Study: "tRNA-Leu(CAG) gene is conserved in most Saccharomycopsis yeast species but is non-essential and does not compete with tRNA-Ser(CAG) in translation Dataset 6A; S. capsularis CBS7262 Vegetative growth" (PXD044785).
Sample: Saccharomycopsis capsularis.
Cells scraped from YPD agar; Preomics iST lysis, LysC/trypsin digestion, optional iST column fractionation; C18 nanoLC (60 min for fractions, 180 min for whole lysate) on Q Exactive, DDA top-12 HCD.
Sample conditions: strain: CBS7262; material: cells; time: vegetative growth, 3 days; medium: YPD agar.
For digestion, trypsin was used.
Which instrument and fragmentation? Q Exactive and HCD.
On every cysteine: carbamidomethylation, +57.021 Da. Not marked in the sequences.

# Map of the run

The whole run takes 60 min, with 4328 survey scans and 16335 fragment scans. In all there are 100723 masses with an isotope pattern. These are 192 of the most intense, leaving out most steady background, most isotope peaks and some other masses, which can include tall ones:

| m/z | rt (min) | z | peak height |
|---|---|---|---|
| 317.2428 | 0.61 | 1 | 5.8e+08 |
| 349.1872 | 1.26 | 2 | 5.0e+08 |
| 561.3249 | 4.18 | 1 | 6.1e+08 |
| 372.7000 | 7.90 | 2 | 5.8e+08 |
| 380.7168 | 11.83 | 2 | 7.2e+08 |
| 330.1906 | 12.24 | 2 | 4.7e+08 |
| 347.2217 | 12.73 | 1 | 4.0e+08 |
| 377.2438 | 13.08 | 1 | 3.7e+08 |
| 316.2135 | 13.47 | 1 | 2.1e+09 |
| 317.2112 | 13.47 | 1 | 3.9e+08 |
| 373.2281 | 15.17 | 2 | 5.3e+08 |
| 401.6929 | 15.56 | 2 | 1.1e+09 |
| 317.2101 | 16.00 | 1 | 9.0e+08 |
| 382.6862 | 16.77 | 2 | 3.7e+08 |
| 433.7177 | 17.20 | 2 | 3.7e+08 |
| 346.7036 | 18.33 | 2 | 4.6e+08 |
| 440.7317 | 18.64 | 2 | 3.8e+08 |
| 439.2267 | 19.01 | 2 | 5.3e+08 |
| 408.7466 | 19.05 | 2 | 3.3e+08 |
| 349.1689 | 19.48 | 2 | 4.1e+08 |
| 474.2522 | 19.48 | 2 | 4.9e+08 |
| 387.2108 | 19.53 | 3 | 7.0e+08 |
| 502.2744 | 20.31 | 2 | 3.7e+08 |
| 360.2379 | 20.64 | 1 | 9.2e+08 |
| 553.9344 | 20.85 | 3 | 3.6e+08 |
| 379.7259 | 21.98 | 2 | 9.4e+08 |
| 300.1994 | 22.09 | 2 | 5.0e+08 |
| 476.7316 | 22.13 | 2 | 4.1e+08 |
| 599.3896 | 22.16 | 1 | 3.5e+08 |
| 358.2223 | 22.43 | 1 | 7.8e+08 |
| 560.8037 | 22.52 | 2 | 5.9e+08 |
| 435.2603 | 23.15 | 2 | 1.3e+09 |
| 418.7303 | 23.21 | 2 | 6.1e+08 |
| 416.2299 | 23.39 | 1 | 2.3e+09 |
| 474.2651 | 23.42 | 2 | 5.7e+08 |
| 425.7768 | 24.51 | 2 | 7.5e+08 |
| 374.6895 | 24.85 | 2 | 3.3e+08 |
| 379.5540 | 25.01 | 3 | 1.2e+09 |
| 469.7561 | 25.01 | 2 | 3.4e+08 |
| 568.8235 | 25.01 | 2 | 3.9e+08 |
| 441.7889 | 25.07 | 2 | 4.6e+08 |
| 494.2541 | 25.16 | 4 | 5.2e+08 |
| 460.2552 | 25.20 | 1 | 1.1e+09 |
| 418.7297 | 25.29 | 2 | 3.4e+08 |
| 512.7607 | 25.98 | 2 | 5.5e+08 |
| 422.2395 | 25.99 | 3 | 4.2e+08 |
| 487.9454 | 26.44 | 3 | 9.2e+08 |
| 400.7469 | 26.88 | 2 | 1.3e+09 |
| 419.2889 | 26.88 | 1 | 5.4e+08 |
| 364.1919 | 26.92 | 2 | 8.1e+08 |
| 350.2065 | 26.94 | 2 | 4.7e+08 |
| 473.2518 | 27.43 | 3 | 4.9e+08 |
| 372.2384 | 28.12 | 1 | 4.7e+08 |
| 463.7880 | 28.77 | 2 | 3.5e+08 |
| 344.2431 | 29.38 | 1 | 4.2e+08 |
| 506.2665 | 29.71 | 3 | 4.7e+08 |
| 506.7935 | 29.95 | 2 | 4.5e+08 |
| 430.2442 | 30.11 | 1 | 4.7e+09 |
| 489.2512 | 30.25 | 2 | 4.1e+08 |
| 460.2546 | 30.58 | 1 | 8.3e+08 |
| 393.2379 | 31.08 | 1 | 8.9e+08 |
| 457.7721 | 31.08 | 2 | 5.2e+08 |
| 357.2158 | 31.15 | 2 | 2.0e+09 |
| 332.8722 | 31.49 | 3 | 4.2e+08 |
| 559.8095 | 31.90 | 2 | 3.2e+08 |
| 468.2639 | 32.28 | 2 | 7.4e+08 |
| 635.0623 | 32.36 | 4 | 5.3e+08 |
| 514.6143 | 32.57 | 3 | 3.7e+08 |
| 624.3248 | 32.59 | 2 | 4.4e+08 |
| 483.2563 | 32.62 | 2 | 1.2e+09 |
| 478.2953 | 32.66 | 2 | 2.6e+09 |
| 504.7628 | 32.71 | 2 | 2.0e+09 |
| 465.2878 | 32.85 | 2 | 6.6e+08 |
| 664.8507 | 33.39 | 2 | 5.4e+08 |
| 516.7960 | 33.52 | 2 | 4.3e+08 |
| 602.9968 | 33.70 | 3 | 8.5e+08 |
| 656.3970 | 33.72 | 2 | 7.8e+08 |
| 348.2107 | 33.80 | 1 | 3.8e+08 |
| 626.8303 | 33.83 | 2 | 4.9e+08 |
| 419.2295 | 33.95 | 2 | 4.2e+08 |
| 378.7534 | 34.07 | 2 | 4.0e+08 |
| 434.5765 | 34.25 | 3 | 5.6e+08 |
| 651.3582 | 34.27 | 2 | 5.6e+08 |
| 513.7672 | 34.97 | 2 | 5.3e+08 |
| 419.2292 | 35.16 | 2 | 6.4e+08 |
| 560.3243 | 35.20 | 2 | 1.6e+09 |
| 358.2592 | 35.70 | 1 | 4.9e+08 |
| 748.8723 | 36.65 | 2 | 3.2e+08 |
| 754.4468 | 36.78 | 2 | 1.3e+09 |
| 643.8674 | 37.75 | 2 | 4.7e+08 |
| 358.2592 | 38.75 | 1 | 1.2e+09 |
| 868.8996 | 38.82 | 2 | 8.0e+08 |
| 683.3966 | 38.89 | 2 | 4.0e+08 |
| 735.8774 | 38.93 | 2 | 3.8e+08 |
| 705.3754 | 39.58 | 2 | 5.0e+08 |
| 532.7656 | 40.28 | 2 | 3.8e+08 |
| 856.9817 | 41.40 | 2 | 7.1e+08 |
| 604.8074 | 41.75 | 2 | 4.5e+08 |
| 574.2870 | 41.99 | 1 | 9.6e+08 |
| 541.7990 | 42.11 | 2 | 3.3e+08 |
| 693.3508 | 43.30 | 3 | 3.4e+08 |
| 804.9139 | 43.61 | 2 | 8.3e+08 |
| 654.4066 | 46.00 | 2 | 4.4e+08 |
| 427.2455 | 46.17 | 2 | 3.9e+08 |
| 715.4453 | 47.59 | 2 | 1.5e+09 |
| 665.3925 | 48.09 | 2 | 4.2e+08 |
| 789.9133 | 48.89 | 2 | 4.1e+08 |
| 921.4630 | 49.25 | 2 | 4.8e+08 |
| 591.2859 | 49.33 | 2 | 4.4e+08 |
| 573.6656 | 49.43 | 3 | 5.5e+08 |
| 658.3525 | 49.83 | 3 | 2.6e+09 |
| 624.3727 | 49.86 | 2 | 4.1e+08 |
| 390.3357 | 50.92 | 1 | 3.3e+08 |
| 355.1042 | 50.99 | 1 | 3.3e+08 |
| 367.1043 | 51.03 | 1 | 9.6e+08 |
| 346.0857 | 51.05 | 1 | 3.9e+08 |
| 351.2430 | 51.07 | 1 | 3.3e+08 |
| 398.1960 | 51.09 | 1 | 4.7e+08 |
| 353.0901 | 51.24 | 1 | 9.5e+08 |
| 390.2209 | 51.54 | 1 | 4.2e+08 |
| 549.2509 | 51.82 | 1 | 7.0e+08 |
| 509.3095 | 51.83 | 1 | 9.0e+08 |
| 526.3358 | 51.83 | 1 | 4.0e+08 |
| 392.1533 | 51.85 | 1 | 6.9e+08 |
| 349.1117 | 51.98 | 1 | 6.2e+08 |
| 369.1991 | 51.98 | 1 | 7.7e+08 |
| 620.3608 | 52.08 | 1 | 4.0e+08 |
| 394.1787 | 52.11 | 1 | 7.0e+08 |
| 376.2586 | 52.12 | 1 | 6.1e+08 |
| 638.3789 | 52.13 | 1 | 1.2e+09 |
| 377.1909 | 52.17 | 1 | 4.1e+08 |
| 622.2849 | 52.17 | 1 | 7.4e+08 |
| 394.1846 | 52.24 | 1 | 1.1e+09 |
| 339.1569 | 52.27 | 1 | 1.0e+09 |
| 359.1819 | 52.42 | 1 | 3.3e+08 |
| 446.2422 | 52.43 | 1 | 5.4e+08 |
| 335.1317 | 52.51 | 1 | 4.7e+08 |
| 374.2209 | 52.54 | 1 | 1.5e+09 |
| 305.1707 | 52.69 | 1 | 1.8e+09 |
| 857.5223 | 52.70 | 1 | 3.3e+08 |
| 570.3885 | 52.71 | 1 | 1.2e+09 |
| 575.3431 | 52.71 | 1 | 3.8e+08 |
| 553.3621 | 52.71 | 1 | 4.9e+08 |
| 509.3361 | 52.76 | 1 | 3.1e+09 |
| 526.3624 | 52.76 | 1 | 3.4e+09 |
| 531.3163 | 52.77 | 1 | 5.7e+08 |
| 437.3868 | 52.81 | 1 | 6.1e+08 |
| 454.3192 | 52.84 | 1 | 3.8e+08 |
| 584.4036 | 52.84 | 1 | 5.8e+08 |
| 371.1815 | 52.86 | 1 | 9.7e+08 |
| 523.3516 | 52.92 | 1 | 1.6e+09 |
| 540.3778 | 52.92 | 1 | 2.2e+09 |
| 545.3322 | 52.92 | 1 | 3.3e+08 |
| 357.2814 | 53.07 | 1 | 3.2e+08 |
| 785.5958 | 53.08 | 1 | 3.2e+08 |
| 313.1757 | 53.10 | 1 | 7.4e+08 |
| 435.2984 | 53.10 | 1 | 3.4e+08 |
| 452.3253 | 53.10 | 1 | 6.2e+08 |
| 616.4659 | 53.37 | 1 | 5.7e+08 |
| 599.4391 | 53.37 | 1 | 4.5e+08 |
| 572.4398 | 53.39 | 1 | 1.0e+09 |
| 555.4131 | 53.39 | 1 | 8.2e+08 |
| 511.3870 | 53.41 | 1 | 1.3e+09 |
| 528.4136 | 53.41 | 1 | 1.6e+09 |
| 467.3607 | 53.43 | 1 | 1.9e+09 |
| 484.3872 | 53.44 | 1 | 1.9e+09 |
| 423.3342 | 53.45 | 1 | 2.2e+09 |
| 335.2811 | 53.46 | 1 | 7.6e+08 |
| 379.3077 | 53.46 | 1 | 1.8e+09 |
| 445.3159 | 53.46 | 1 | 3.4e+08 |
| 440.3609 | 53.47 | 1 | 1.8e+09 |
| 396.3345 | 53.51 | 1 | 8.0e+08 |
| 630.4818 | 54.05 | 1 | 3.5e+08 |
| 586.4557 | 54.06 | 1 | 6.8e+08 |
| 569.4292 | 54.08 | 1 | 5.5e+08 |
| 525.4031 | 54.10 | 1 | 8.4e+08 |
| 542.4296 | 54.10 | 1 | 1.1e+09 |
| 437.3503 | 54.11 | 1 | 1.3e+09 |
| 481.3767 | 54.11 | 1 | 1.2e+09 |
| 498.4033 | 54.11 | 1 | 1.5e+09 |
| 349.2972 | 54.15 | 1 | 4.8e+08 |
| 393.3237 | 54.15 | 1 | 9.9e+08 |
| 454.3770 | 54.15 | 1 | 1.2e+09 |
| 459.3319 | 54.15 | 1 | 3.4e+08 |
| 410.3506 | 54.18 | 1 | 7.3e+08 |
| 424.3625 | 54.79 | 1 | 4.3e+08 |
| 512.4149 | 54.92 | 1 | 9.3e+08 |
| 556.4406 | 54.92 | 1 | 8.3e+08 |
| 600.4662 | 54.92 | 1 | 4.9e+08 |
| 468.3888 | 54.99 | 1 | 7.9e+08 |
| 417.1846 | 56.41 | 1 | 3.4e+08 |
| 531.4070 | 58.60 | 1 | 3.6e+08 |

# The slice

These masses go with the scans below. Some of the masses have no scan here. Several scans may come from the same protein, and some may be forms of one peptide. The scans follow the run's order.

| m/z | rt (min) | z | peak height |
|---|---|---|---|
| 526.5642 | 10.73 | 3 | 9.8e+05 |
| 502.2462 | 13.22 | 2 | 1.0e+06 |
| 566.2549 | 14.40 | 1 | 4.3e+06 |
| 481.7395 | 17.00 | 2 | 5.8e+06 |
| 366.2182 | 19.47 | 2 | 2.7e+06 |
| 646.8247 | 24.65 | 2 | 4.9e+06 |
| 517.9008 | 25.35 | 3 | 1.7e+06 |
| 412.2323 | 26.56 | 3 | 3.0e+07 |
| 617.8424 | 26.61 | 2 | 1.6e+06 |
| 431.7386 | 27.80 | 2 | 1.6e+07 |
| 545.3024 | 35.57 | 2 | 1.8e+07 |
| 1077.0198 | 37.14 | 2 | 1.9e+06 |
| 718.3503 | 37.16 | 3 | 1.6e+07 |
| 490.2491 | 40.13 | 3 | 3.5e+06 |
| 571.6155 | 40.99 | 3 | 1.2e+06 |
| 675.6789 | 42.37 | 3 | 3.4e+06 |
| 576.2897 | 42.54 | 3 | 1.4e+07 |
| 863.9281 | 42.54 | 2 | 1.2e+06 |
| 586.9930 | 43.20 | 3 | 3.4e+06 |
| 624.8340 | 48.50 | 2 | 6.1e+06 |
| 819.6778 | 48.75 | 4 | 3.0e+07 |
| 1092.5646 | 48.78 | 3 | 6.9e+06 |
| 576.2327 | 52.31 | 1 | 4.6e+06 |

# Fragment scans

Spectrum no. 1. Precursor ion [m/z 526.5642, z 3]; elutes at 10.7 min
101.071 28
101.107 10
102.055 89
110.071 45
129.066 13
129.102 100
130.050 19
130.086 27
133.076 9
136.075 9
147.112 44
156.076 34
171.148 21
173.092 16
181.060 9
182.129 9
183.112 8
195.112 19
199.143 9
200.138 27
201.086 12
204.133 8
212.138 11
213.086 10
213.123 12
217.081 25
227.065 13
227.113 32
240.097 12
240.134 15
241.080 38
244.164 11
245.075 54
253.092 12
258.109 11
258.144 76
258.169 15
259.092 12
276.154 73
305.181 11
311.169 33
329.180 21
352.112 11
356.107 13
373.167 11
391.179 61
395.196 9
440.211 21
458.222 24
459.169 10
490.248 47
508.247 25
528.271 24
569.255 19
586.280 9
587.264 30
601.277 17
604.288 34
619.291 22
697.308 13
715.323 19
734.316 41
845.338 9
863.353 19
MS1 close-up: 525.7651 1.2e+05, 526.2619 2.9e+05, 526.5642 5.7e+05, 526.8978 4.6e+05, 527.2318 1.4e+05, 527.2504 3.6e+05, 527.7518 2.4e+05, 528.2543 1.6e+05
Suggested sequence: no reliable match

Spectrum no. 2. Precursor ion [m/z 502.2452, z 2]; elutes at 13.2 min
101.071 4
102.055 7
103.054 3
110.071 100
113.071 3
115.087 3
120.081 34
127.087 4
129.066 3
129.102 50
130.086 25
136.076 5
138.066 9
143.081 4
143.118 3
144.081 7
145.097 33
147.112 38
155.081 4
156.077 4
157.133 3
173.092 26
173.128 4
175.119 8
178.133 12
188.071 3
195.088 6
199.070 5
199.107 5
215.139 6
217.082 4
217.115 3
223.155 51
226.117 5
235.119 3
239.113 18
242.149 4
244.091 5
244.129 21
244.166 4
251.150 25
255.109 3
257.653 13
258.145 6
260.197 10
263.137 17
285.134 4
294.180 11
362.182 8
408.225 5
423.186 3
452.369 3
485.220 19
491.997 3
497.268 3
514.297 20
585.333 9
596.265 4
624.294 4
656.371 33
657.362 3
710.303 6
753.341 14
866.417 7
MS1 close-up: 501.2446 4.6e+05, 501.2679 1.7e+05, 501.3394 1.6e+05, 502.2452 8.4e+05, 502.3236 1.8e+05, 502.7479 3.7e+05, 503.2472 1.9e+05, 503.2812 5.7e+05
Suggested sequence: HLENSEFK - strong, 95%
Source protein: U4/U6-U5 snRNP complex subunit (DASC09_007090, A0AAV5QF73, Saccharomycopsis crataegensis)
Ions assigned:
102.055 immonium E
110.071 immonium H
120.081 immonium F
129.102 y1-18
130.086 y1-17
147.112 y1
199.070 int. SE-18
217.082 int. SE
223.155 a2
244.091 int. EN
251.150 b2
294.180 y2
362.182 b3-18
624.294 y5
710.303 b6
753.341 y6
866.417 y7

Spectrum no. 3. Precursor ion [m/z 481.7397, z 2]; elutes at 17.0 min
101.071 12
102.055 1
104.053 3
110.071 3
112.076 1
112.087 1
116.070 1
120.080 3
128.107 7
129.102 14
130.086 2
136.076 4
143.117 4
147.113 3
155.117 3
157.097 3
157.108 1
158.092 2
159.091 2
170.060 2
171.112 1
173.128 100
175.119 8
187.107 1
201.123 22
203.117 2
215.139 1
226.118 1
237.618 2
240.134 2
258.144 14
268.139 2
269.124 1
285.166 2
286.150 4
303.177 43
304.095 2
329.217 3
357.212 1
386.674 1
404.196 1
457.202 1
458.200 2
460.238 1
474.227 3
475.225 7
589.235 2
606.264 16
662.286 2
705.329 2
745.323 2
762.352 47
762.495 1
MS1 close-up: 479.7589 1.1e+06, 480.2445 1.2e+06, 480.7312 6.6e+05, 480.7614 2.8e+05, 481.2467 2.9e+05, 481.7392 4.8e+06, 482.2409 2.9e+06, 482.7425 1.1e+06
Suggested sequence: TVGVMGDQR - very strong, 99%
Source protein: GMP synthase [glutamine-hydrolyzing] (DASC09_029500, A0AAV5QM50, Saccharomycopsis crataegensis)
Ions assigned:
101.071 immonium Q
104.053 immonium M
112.087 immonium R-17
129.102 int. VG-28
157.097 int. VG
157.108 y1-18
158.092 y1-17
173.128 a2
175.119 y1
201.123 b2
240.134 b3-18
258.144 b3
285.166 y2-18
286.150 y2-17
303.177 y2
304.095 int. MGD
329.217 a4
357.212 b4
458.200 y4-17
475.225 y4
589.235 y5-17
606.264 y5
705.329 y6
745.323 y7-17
762.352 y7

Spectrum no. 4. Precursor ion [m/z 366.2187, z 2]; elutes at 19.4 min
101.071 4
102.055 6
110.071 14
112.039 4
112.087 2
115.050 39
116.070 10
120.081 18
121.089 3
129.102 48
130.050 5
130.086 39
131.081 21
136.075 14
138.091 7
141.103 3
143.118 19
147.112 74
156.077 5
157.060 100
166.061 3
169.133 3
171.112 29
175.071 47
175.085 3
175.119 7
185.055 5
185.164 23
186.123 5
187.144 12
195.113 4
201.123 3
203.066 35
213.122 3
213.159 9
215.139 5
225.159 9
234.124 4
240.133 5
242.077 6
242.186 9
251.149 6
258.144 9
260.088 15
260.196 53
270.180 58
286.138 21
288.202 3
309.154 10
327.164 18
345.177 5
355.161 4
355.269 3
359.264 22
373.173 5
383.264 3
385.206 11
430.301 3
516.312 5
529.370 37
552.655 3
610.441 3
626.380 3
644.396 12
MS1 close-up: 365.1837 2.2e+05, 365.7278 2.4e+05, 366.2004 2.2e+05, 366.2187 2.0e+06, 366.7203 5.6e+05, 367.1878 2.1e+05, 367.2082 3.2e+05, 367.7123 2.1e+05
Suggested sequence: SDGIVIK - very strong, 98%
Source protein: Succinate--CoA ligase [ADP-forming] subunit beta, mitochondrial (DASC09_016000, A0AAV5QIG4, Saccharomycopsis crataegensis)
Ions assigned:
129.102 y1-18
130.086 y1-17
147.112 y1
175.071 a2
185.055 b2-18
203.066 b2
242.077 b3-18
242.186 y2-18
260.088 b3
260.196 y2
270.180 int. GIV
286.138 int. DGI
345.177 a4
355.161 b4-18
359.264 y3
373.173 b4
383.264 int. GIVI
385.206 int. DGIV
529.370 y5
626.380 y6-18
644.396 y6

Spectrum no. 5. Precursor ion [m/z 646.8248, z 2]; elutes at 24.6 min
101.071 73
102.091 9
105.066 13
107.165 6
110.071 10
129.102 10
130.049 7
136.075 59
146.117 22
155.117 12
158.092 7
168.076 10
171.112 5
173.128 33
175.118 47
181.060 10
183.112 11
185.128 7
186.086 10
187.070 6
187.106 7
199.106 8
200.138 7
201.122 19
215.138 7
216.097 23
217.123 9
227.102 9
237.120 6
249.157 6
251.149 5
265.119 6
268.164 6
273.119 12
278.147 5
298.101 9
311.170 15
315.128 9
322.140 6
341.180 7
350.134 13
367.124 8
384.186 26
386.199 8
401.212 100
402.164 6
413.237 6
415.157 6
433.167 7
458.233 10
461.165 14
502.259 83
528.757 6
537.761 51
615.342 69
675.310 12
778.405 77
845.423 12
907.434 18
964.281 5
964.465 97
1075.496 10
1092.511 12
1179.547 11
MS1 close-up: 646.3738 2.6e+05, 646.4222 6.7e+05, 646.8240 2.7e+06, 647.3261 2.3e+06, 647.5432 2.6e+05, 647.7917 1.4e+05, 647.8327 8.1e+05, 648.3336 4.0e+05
Suggested sequence: LSQGEYITPER - very strong, 99%
Source protein: Medium-chain fatty acid-CoA ligase (DASC09_053100, A0AAV5QUX7, Saccharomycopsis crataegensis)
Ions assigned:
101.071 immonium Q
136.075 immonium Y
158.092 y1-17
171.112 int. TP-28
173.128 a2
175.118 y1
183.112 b2-18
186.086 int. QG
187.070 int. GE
199.106 int. TP
201.122 b2
215.138 int. IT
216.097 int. SQ
227.102 int. PE
273.119 int. SQG
311.170 b3-18
315.128 int. QGE
350.134 int. GEY
384.186 y3-17
386.199 b4
401.212 y3
502.259 y4
537.761 y9-18^2
615.342 y5
778.405 y6
964.465 y8
1075.496 y9-17
1179.547 y10

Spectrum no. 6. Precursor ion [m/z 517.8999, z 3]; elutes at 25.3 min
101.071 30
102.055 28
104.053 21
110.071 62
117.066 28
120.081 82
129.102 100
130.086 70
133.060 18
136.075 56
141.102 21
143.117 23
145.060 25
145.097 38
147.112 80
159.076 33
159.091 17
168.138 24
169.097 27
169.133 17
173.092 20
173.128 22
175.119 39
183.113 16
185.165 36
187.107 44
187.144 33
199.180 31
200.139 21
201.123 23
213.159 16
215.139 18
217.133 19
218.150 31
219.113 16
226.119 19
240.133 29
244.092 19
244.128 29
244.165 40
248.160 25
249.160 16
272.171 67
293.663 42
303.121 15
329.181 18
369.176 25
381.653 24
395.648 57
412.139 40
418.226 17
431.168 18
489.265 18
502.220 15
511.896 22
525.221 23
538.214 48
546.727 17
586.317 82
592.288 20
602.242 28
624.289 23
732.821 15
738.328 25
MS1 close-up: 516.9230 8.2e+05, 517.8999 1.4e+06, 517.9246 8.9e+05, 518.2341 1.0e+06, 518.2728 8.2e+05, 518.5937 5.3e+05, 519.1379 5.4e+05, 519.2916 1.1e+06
Suggested sequence: SGTLTYEAVDQTTK plus a calcium ion in place of two protons (+37.947 Da), site not determined - weak, 40%
Source protein: Succinate--CoA ligase [ADP-forming] subunit alpha, mitochondrial (DASC09_052170, A0AAV5QTI8, Saccharomycopsis crataegensis), if the peptide is right
Ions assigned:
101.071 immonium Q
117.066 a2
129.102 y1-18
130.086 y1-17
136.075 immonium Y
145.060 b2
147.112 y1
248.160 y2
511.896 precursor-18^3
538.214 y9-17^2
546.727 y9^2
592.288 y5
732.821 y13^2

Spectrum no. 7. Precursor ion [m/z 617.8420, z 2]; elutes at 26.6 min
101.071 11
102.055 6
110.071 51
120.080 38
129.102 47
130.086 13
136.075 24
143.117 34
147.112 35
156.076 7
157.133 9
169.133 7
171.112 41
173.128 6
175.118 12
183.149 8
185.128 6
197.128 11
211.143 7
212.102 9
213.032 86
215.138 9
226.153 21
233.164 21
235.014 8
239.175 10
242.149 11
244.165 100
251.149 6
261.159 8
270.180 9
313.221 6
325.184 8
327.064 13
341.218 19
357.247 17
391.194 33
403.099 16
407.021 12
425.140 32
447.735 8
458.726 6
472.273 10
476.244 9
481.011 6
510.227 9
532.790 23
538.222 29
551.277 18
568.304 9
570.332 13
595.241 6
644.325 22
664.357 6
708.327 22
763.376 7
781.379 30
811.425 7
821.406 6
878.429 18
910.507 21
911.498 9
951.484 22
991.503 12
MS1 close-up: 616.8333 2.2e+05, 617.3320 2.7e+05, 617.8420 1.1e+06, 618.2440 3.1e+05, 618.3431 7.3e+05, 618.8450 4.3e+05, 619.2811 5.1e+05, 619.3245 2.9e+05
Suggested sequence: VAIGIHGDDIPK - very strong, 99%
Source protein: Ribonucleoside-diphosphate reductase (DASC09_063930, A0AAV5QWH6, Saccharomycopsis crataegensis)
Ions assigned:
110.071 immonium H
129.102 y1-18
130.086 y1-17
143.117 a2
147.112 y1
157.133 int. AI-28
171.112 b2
183.149 int. IP-28
185.128 int. AI
211.143 int. IP
226.153 y2-18
242.149 int. AIG
244.165 y2
251.149 int. IH
313.221 a4
341.218 b4
357.247 y3
391.194 y7^2
425.140 int. HGDD
447.735 y8^2
472.273 y4
476.244 y9^2
532.790 y10^2
568.304 y11^2
644.325 y6
763.376 y7-18
781.379 y7
878.429 b9
951.484 y9
991.503 b10

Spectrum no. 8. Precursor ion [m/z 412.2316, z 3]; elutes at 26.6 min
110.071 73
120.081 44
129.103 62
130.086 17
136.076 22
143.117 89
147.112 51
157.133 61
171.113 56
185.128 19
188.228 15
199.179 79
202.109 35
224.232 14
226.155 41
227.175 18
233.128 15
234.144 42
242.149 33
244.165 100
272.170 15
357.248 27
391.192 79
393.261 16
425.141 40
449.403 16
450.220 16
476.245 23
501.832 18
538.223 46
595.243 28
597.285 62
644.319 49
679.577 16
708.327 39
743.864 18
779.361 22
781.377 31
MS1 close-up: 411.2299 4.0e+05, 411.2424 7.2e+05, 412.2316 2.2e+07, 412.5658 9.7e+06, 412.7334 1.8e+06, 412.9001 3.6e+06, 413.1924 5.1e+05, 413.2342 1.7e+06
The same neutral mass as scan 7, at another charge and at about the same time. Recurring here: that scan's b2, y1, y2, y3, y6, y7, y7^2 and y9^2.
Suggested sequence: VAIGIHGDDIPK - very strong, 99%
Source protein: Ribonucleoside-diphosphate reductase (DASC09_063930, A0AAV5QWH6, Saccharomycopsis crataegensis)
Ions assigned:
110.071 immonium H
129.103 y1-18
130.086 y1-17
143.117 a2
147.112 y1
157.133 int. AI-28
171.113 b2
185.128 int. AI
226.155 y2-18
242.149 int. AIG
244.165 y2
357.248 y3
391.192 y7^2
425.141 int. HGDD
476.245 y9^2
644.319 y6
781.377 y7

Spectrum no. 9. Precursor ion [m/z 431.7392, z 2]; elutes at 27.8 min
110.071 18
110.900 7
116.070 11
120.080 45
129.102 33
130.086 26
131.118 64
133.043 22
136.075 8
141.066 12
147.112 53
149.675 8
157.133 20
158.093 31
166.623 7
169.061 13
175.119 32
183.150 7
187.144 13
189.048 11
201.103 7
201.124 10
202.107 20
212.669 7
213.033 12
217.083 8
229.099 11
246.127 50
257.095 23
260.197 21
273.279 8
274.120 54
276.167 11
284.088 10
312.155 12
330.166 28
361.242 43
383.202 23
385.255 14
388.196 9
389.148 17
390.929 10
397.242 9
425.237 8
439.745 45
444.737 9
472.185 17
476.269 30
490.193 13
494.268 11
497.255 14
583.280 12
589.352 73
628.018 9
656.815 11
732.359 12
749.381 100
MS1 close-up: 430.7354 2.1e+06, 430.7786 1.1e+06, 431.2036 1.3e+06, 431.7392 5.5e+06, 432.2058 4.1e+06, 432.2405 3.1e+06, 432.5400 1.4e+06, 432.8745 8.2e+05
Suggested sequence: ICLDTLK - very strong, 99%
Source protein: E2 ubiquitin-conjugating enzyme (DASC09_063330, A0AAV5QWB7, Saccharomycopsis crataegensis)
Ions assigned:
129.102 y1-18
130.086 y1-17
133.043 immonium C(cam)
147.112 y1
246.127 a2
260.197 y2
274.120 b2
312.155 int. LDT-18
330.166 int. LDT
361.242 y3
389.148 int. CLD
476.269 y4
490.193 int. CLDT
589.352 y5
732.359 y6-17
749.381 y6

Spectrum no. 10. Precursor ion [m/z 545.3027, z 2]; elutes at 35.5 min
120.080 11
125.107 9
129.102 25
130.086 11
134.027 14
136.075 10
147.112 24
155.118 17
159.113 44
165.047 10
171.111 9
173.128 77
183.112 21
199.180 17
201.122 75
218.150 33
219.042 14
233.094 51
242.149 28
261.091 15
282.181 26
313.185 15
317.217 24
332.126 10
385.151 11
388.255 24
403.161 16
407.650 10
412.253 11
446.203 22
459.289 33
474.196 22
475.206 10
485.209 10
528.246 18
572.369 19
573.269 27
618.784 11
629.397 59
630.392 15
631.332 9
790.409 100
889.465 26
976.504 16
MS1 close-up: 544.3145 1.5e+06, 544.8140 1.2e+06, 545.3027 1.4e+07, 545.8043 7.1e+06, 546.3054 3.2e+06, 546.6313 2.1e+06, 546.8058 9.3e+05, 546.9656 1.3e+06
Suggested sequence: unidentified

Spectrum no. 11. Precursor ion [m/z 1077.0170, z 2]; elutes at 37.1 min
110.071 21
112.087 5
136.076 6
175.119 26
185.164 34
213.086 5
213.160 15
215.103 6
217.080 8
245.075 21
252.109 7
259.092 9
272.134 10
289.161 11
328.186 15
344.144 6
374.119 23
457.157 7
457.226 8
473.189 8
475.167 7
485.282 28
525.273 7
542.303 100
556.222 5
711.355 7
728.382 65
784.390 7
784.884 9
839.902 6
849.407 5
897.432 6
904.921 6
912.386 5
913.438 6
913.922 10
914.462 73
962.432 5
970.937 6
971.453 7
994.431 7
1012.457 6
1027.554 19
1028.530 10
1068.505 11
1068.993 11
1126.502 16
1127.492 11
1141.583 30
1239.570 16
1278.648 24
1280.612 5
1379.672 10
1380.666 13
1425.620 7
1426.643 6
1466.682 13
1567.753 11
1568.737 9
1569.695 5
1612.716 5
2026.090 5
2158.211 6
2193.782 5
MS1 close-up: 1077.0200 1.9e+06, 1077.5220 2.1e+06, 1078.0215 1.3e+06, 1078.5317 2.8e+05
Suggested sequence: IVDEETSTHNIWWGPVNR - very strong, 99%
Source protein: Phosphoenolpyruvate carboxykinase (ATP) (DASC09_025290, A0AAV5QL92, Saccharomycopsis crataegensis)
Ions assigned:
110.071 immonium H
112.087 immonium R-17
175.119 y1
185.164 a2
213.160 b2
215.103 int. VD
217.080 int. DE-28
245.075 int. DE
252.109 int. HN
259.092 int. EE
272.134 y2-17
289.161 y2
328.186 b3
344.144 int. VDE
374.119 int. DEE
457.226 b4
473.189 int. VDEE
475.167 int. DEET
485.282 y4
525.273 y5-17
542.303 y5
711.355 y6-17
728.382 y6
784.390 y13^2
839.902 y14-18^2
897.432 y7-17
904.921 y15-17^2
913.438 y15^2
914.462 y7
962.432 y16-17^2
970.937 y16^2
1012.457 b9
1027.554 y8
1068.505 precursor-17^2
1126.502 b10
1141.583 y9
1278.648 y10

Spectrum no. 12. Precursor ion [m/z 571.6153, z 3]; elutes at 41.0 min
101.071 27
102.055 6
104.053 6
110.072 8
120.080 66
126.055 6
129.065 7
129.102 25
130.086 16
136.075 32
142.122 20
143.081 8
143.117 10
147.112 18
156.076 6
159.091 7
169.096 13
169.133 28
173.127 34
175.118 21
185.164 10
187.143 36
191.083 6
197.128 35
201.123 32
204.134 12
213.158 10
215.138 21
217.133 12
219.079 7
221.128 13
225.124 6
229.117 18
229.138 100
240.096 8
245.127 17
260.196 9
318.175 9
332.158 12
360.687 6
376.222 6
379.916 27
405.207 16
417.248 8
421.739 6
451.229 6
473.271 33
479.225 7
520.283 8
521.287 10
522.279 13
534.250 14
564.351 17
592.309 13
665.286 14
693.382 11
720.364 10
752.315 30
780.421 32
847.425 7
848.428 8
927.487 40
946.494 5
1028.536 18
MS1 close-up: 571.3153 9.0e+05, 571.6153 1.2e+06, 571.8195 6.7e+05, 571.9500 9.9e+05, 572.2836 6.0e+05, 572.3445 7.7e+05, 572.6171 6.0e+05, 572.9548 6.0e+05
Suggested sequence: [Delta:H(2)C(2)]-FAAYLQQLSMESNGK - moderate, 80%
Source protein: Glucose-6-phosphate isomerase (DASC09_046100, A0AAV5QQR8, Saccharomycopsis crataegensis), if the peptide is right
Ions assigned:
101.071 immonium Q
102.055 immonium E
104.053 immonium M
120.080 immonium F
129.102 y1-18
130.086 y1-17
136.075 immonium Y
147.112 y1
204.134 y2
217.133 a2
245.127 b2
318.175 y3
405.207 y4
451.229 a4
479.225 b4
534.250 y5
592.309 b5
665.286 y6
720.364 b6
752.315 y7
848.428 b7

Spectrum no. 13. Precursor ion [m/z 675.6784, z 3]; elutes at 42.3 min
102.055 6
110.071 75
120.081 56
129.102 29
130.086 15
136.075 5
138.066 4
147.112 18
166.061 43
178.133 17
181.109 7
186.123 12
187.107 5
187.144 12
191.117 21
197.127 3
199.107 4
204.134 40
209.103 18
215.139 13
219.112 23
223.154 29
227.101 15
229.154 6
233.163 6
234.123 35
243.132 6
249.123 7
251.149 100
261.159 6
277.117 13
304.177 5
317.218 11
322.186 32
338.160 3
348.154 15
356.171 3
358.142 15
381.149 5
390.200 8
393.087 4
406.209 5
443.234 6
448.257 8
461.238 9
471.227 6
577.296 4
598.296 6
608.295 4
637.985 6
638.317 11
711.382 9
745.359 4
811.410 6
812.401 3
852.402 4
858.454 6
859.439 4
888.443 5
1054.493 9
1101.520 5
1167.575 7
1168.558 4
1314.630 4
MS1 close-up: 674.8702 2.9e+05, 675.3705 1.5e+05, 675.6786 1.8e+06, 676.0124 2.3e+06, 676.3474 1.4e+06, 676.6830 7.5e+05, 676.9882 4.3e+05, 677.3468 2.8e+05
Suggested sequence: no reliable match

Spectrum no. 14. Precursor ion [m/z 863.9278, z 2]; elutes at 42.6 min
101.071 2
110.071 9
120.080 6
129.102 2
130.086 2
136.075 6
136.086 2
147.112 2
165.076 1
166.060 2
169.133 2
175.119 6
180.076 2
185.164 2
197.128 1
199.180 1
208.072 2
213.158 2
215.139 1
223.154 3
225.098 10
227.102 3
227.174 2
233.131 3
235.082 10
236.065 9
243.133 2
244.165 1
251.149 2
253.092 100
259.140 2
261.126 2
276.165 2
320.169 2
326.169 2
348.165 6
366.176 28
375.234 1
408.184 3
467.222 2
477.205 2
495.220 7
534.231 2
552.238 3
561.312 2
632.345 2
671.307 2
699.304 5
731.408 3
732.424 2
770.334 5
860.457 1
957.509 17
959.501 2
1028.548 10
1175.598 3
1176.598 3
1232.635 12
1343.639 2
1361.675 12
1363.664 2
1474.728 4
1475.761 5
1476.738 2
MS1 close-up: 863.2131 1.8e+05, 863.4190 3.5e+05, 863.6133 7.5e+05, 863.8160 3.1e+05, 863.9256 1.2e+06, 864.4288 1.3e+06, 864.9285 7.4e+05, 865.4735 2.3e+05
Suggested sequence: DHIEGFAPEVAWVTR - very strong, 99%
Source protein: proline--tRNA ligase (DASC09_036560, A0AAV5QP41, Saccharomycopsis crataegensis)
Ions assigned:
110.071 immonium H
120.080 immonium F
175.119 y1
215.139 int. IE-28
223.154 int. HI-28
225.098 a2
227.102 int. PE
235.082 b2-18
243.133 int. IE
251.149 int. HI
253.092 b2
259.140 y2-17
276.165 y2
326.169 int. PEV
348.165 b3-18
366.176 b3
375.234 y3
467.222 a4
477.205 b4-18
495.220 b4
534.231 b5-18
552.238 b5
561.312 y4
632.345 y5
671.307 a6
699.304 b6
731.408 y6
770.334 b7
860.457 y7
957.509 y8
1028.548 y9
1175.598 y10
1176.598 y10+i
1232.635 y11
1361.675 y12

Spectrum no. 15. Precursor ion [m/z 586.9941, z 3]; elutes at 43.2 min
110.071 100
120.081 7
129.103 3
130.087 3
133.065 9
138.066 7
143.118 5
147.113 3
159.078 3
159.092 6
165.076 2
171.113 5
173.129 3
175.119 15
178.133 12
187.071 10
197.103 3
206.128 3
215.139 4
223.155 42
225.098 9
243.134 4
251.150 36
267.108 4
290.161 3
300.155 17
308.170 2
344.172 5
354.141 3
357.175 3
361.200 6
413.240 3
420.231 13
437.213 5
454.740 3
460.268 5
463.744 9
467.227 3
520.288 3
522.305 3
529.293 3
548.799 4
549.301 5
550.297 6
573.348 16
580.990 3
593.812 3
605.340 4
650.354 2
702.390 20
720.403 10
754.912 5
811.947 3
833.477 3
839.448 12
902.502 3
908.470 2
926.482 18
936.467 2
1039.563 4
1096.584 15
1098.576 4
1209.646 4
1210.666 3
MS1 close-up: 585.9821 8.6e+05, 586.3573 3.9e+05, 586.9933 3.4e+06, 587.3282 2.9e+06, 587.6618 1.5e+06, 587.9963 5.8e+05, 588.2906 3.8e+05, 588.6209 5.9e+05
Suggested sequence: not identified

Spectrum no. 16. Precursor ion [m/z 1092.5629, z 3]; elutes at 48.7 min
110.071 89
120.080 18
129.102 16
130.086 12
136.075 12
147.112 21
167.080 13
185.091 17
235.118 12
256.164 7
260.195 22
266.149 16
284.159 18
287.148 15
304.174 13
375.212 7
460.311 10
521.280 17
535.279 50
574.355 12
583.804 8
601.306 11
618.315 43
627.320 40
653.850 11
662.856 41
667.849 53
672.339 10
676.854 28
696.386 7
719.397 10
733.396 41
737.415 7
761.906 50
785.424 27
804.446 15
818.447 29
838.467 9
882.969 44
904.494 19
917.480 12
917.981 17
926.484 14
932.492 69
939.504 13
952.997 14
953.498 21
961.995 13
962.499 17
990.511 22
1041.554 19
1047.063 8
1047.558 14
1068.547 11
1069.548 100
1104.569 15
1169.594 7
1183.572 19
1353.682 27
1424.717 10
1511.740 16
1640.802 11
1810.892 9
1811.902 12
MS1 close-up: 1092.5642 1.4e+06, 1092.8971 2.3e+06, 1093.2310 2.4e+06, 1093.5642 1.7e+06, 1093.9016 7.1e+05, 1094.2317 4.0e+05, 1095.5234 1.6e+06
Suggested sequence: FRAPEALFHPSVLGLESAGIDETTYNSILK - very strong, 99%
Source protein: Actin (act1, Q9P3W8, Saccharomycopsis capsularis)
Ions assigned:
110.071 immonium H
120.080 immonium F
129.102 y1-18
130.086 y1-17
136.075 immonium Y
147.112 y1
167.080 int. PS-18
185.091 int. PS
235.118 int. HP
260.195 y2
266.149 int. PSV-18
284.159 int. PSV
287.148 b2-17
304.174 b2
375.212 b3
460.311 y4
535.279 b9^2
574.355 y5
583.804 b10^2
601.306 b5
618.315 b11-18^2
627.320 b11^2
667.849 b12-18^2
672.339 b6
676.854 b12^2
719.397 y6-18
733.396 b13^2
737.415 y6
761.906 b14^2
785.424 b7
818.447 b15^2
838.467 y7
882.969 b16^2
904.494 a8
917.480 b17-18^2
917.981 b17-18^2+i
926.484 b17^2
932.492 b8
939.504 y8
952.997 b18-18^2
953.498 b18-17^2
961.995 b18^2
962.499 y18^2
990.511 b19^2
1041.554 a9
1047.063 b20^2
1047.558 b20^2+i
1068.547 y9
1069.548 b9
1104.569 b21^2
1183.572 y10
1353.682 y12
1424.717 y13
1511.740 y14
1640.802 y15
1810.892 y17
1811.902 y17+i

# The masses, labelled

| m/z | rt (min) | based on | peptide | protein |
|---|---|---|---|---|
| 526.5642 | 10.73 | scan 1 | unknown | - |
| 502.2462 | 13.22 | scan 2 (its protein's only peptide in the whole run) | HLENSEFK | U4/U6-U5 snRNP complex subunit (A0AAV5QF73) (rests on one peptide) |
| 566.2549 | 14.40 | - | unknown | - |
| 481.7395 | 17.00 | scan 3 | TVGVMGDQR | GMP synthase [glutamine-hydrolyzing] (A0AAV5QM50) |
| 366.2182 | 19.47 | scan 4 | SDGIVIK | Succinate--CoA ligase [ADP-forming] subunit beta, mitochondrial (A0AAV5QIG4) |
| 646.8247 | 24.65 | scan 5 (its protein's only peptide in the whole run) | LSQGEYITPER | Medium-chain fatty acid-CoA ligase (A0AAV5QUX7) (rests on one peptide) |
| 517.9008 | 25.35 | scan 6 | SGTLTYEAVDQTTK, carrying a calcium ion in place of two protons (+37.947 Da) at an undetermined site (only a guess) | Succinate--CoA ligase [ADP-forming] subunit alpha, mitochondrial (A0AAV5QTI8), if the peptide is right |
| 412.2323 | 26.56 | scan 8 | VAIGIHGDDIPK | Ribonucleoside-diphosphate reductase (A0AAV5QWH6) |
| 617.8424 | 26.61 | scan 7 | VAIGIHGDDIPK | Ribonucleoside-diphosphate reductase (A0AAV5QWH6) |
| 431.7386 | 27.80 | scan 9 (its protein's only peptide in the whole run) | ICLDTLK | E2 ubiquitin-conjugating enzyme (A0AAV5QWB7) (rests on one peptide) |
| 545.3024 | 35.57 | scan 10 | unknown | - |
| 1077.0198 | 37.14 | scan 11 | IVDEETSTHNIWWGPVNR | Phosphoenolpyruvate carboxykinase (ATP) (A0AAV5QL92) |
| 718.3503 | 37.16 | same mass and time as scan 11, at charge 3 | IVDEETSTHNIWWGPVNR | Phosphoenolpyruvate carboxykinase (ATP) (A0AAV5QL92) |
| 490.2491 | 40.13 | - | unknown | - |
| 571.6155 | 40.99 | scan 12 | [Delta:H(2)C(2)]-FAAYLQQLSMESNGK (uncertain) | Glucose-6-phosphate isomerase (A0AAV5QQR8), if the peptide is right |
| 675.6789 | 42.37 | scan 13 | unknown | - |
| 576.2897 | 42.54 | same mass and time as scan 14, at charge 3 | DHIEGFAPEVAWVTR | proline--tRNA ligase (A0AAV5QP41) |
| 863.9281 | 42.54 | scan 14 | DHIEGFAPEVAWVTR | proline--tRNA ligase (A0AAV5QP41) |
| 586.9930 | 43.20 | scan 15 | unknown | - |
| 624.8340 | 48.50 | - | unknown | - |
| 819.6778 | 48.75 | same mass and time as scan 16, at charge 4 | FRAPEALFHPSVLGLESAGIDETTYNSILK | act1 |
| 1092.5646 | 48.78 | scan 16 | FRAPEALFHPSVLGLESAGIDETTYNSILK | act1 |
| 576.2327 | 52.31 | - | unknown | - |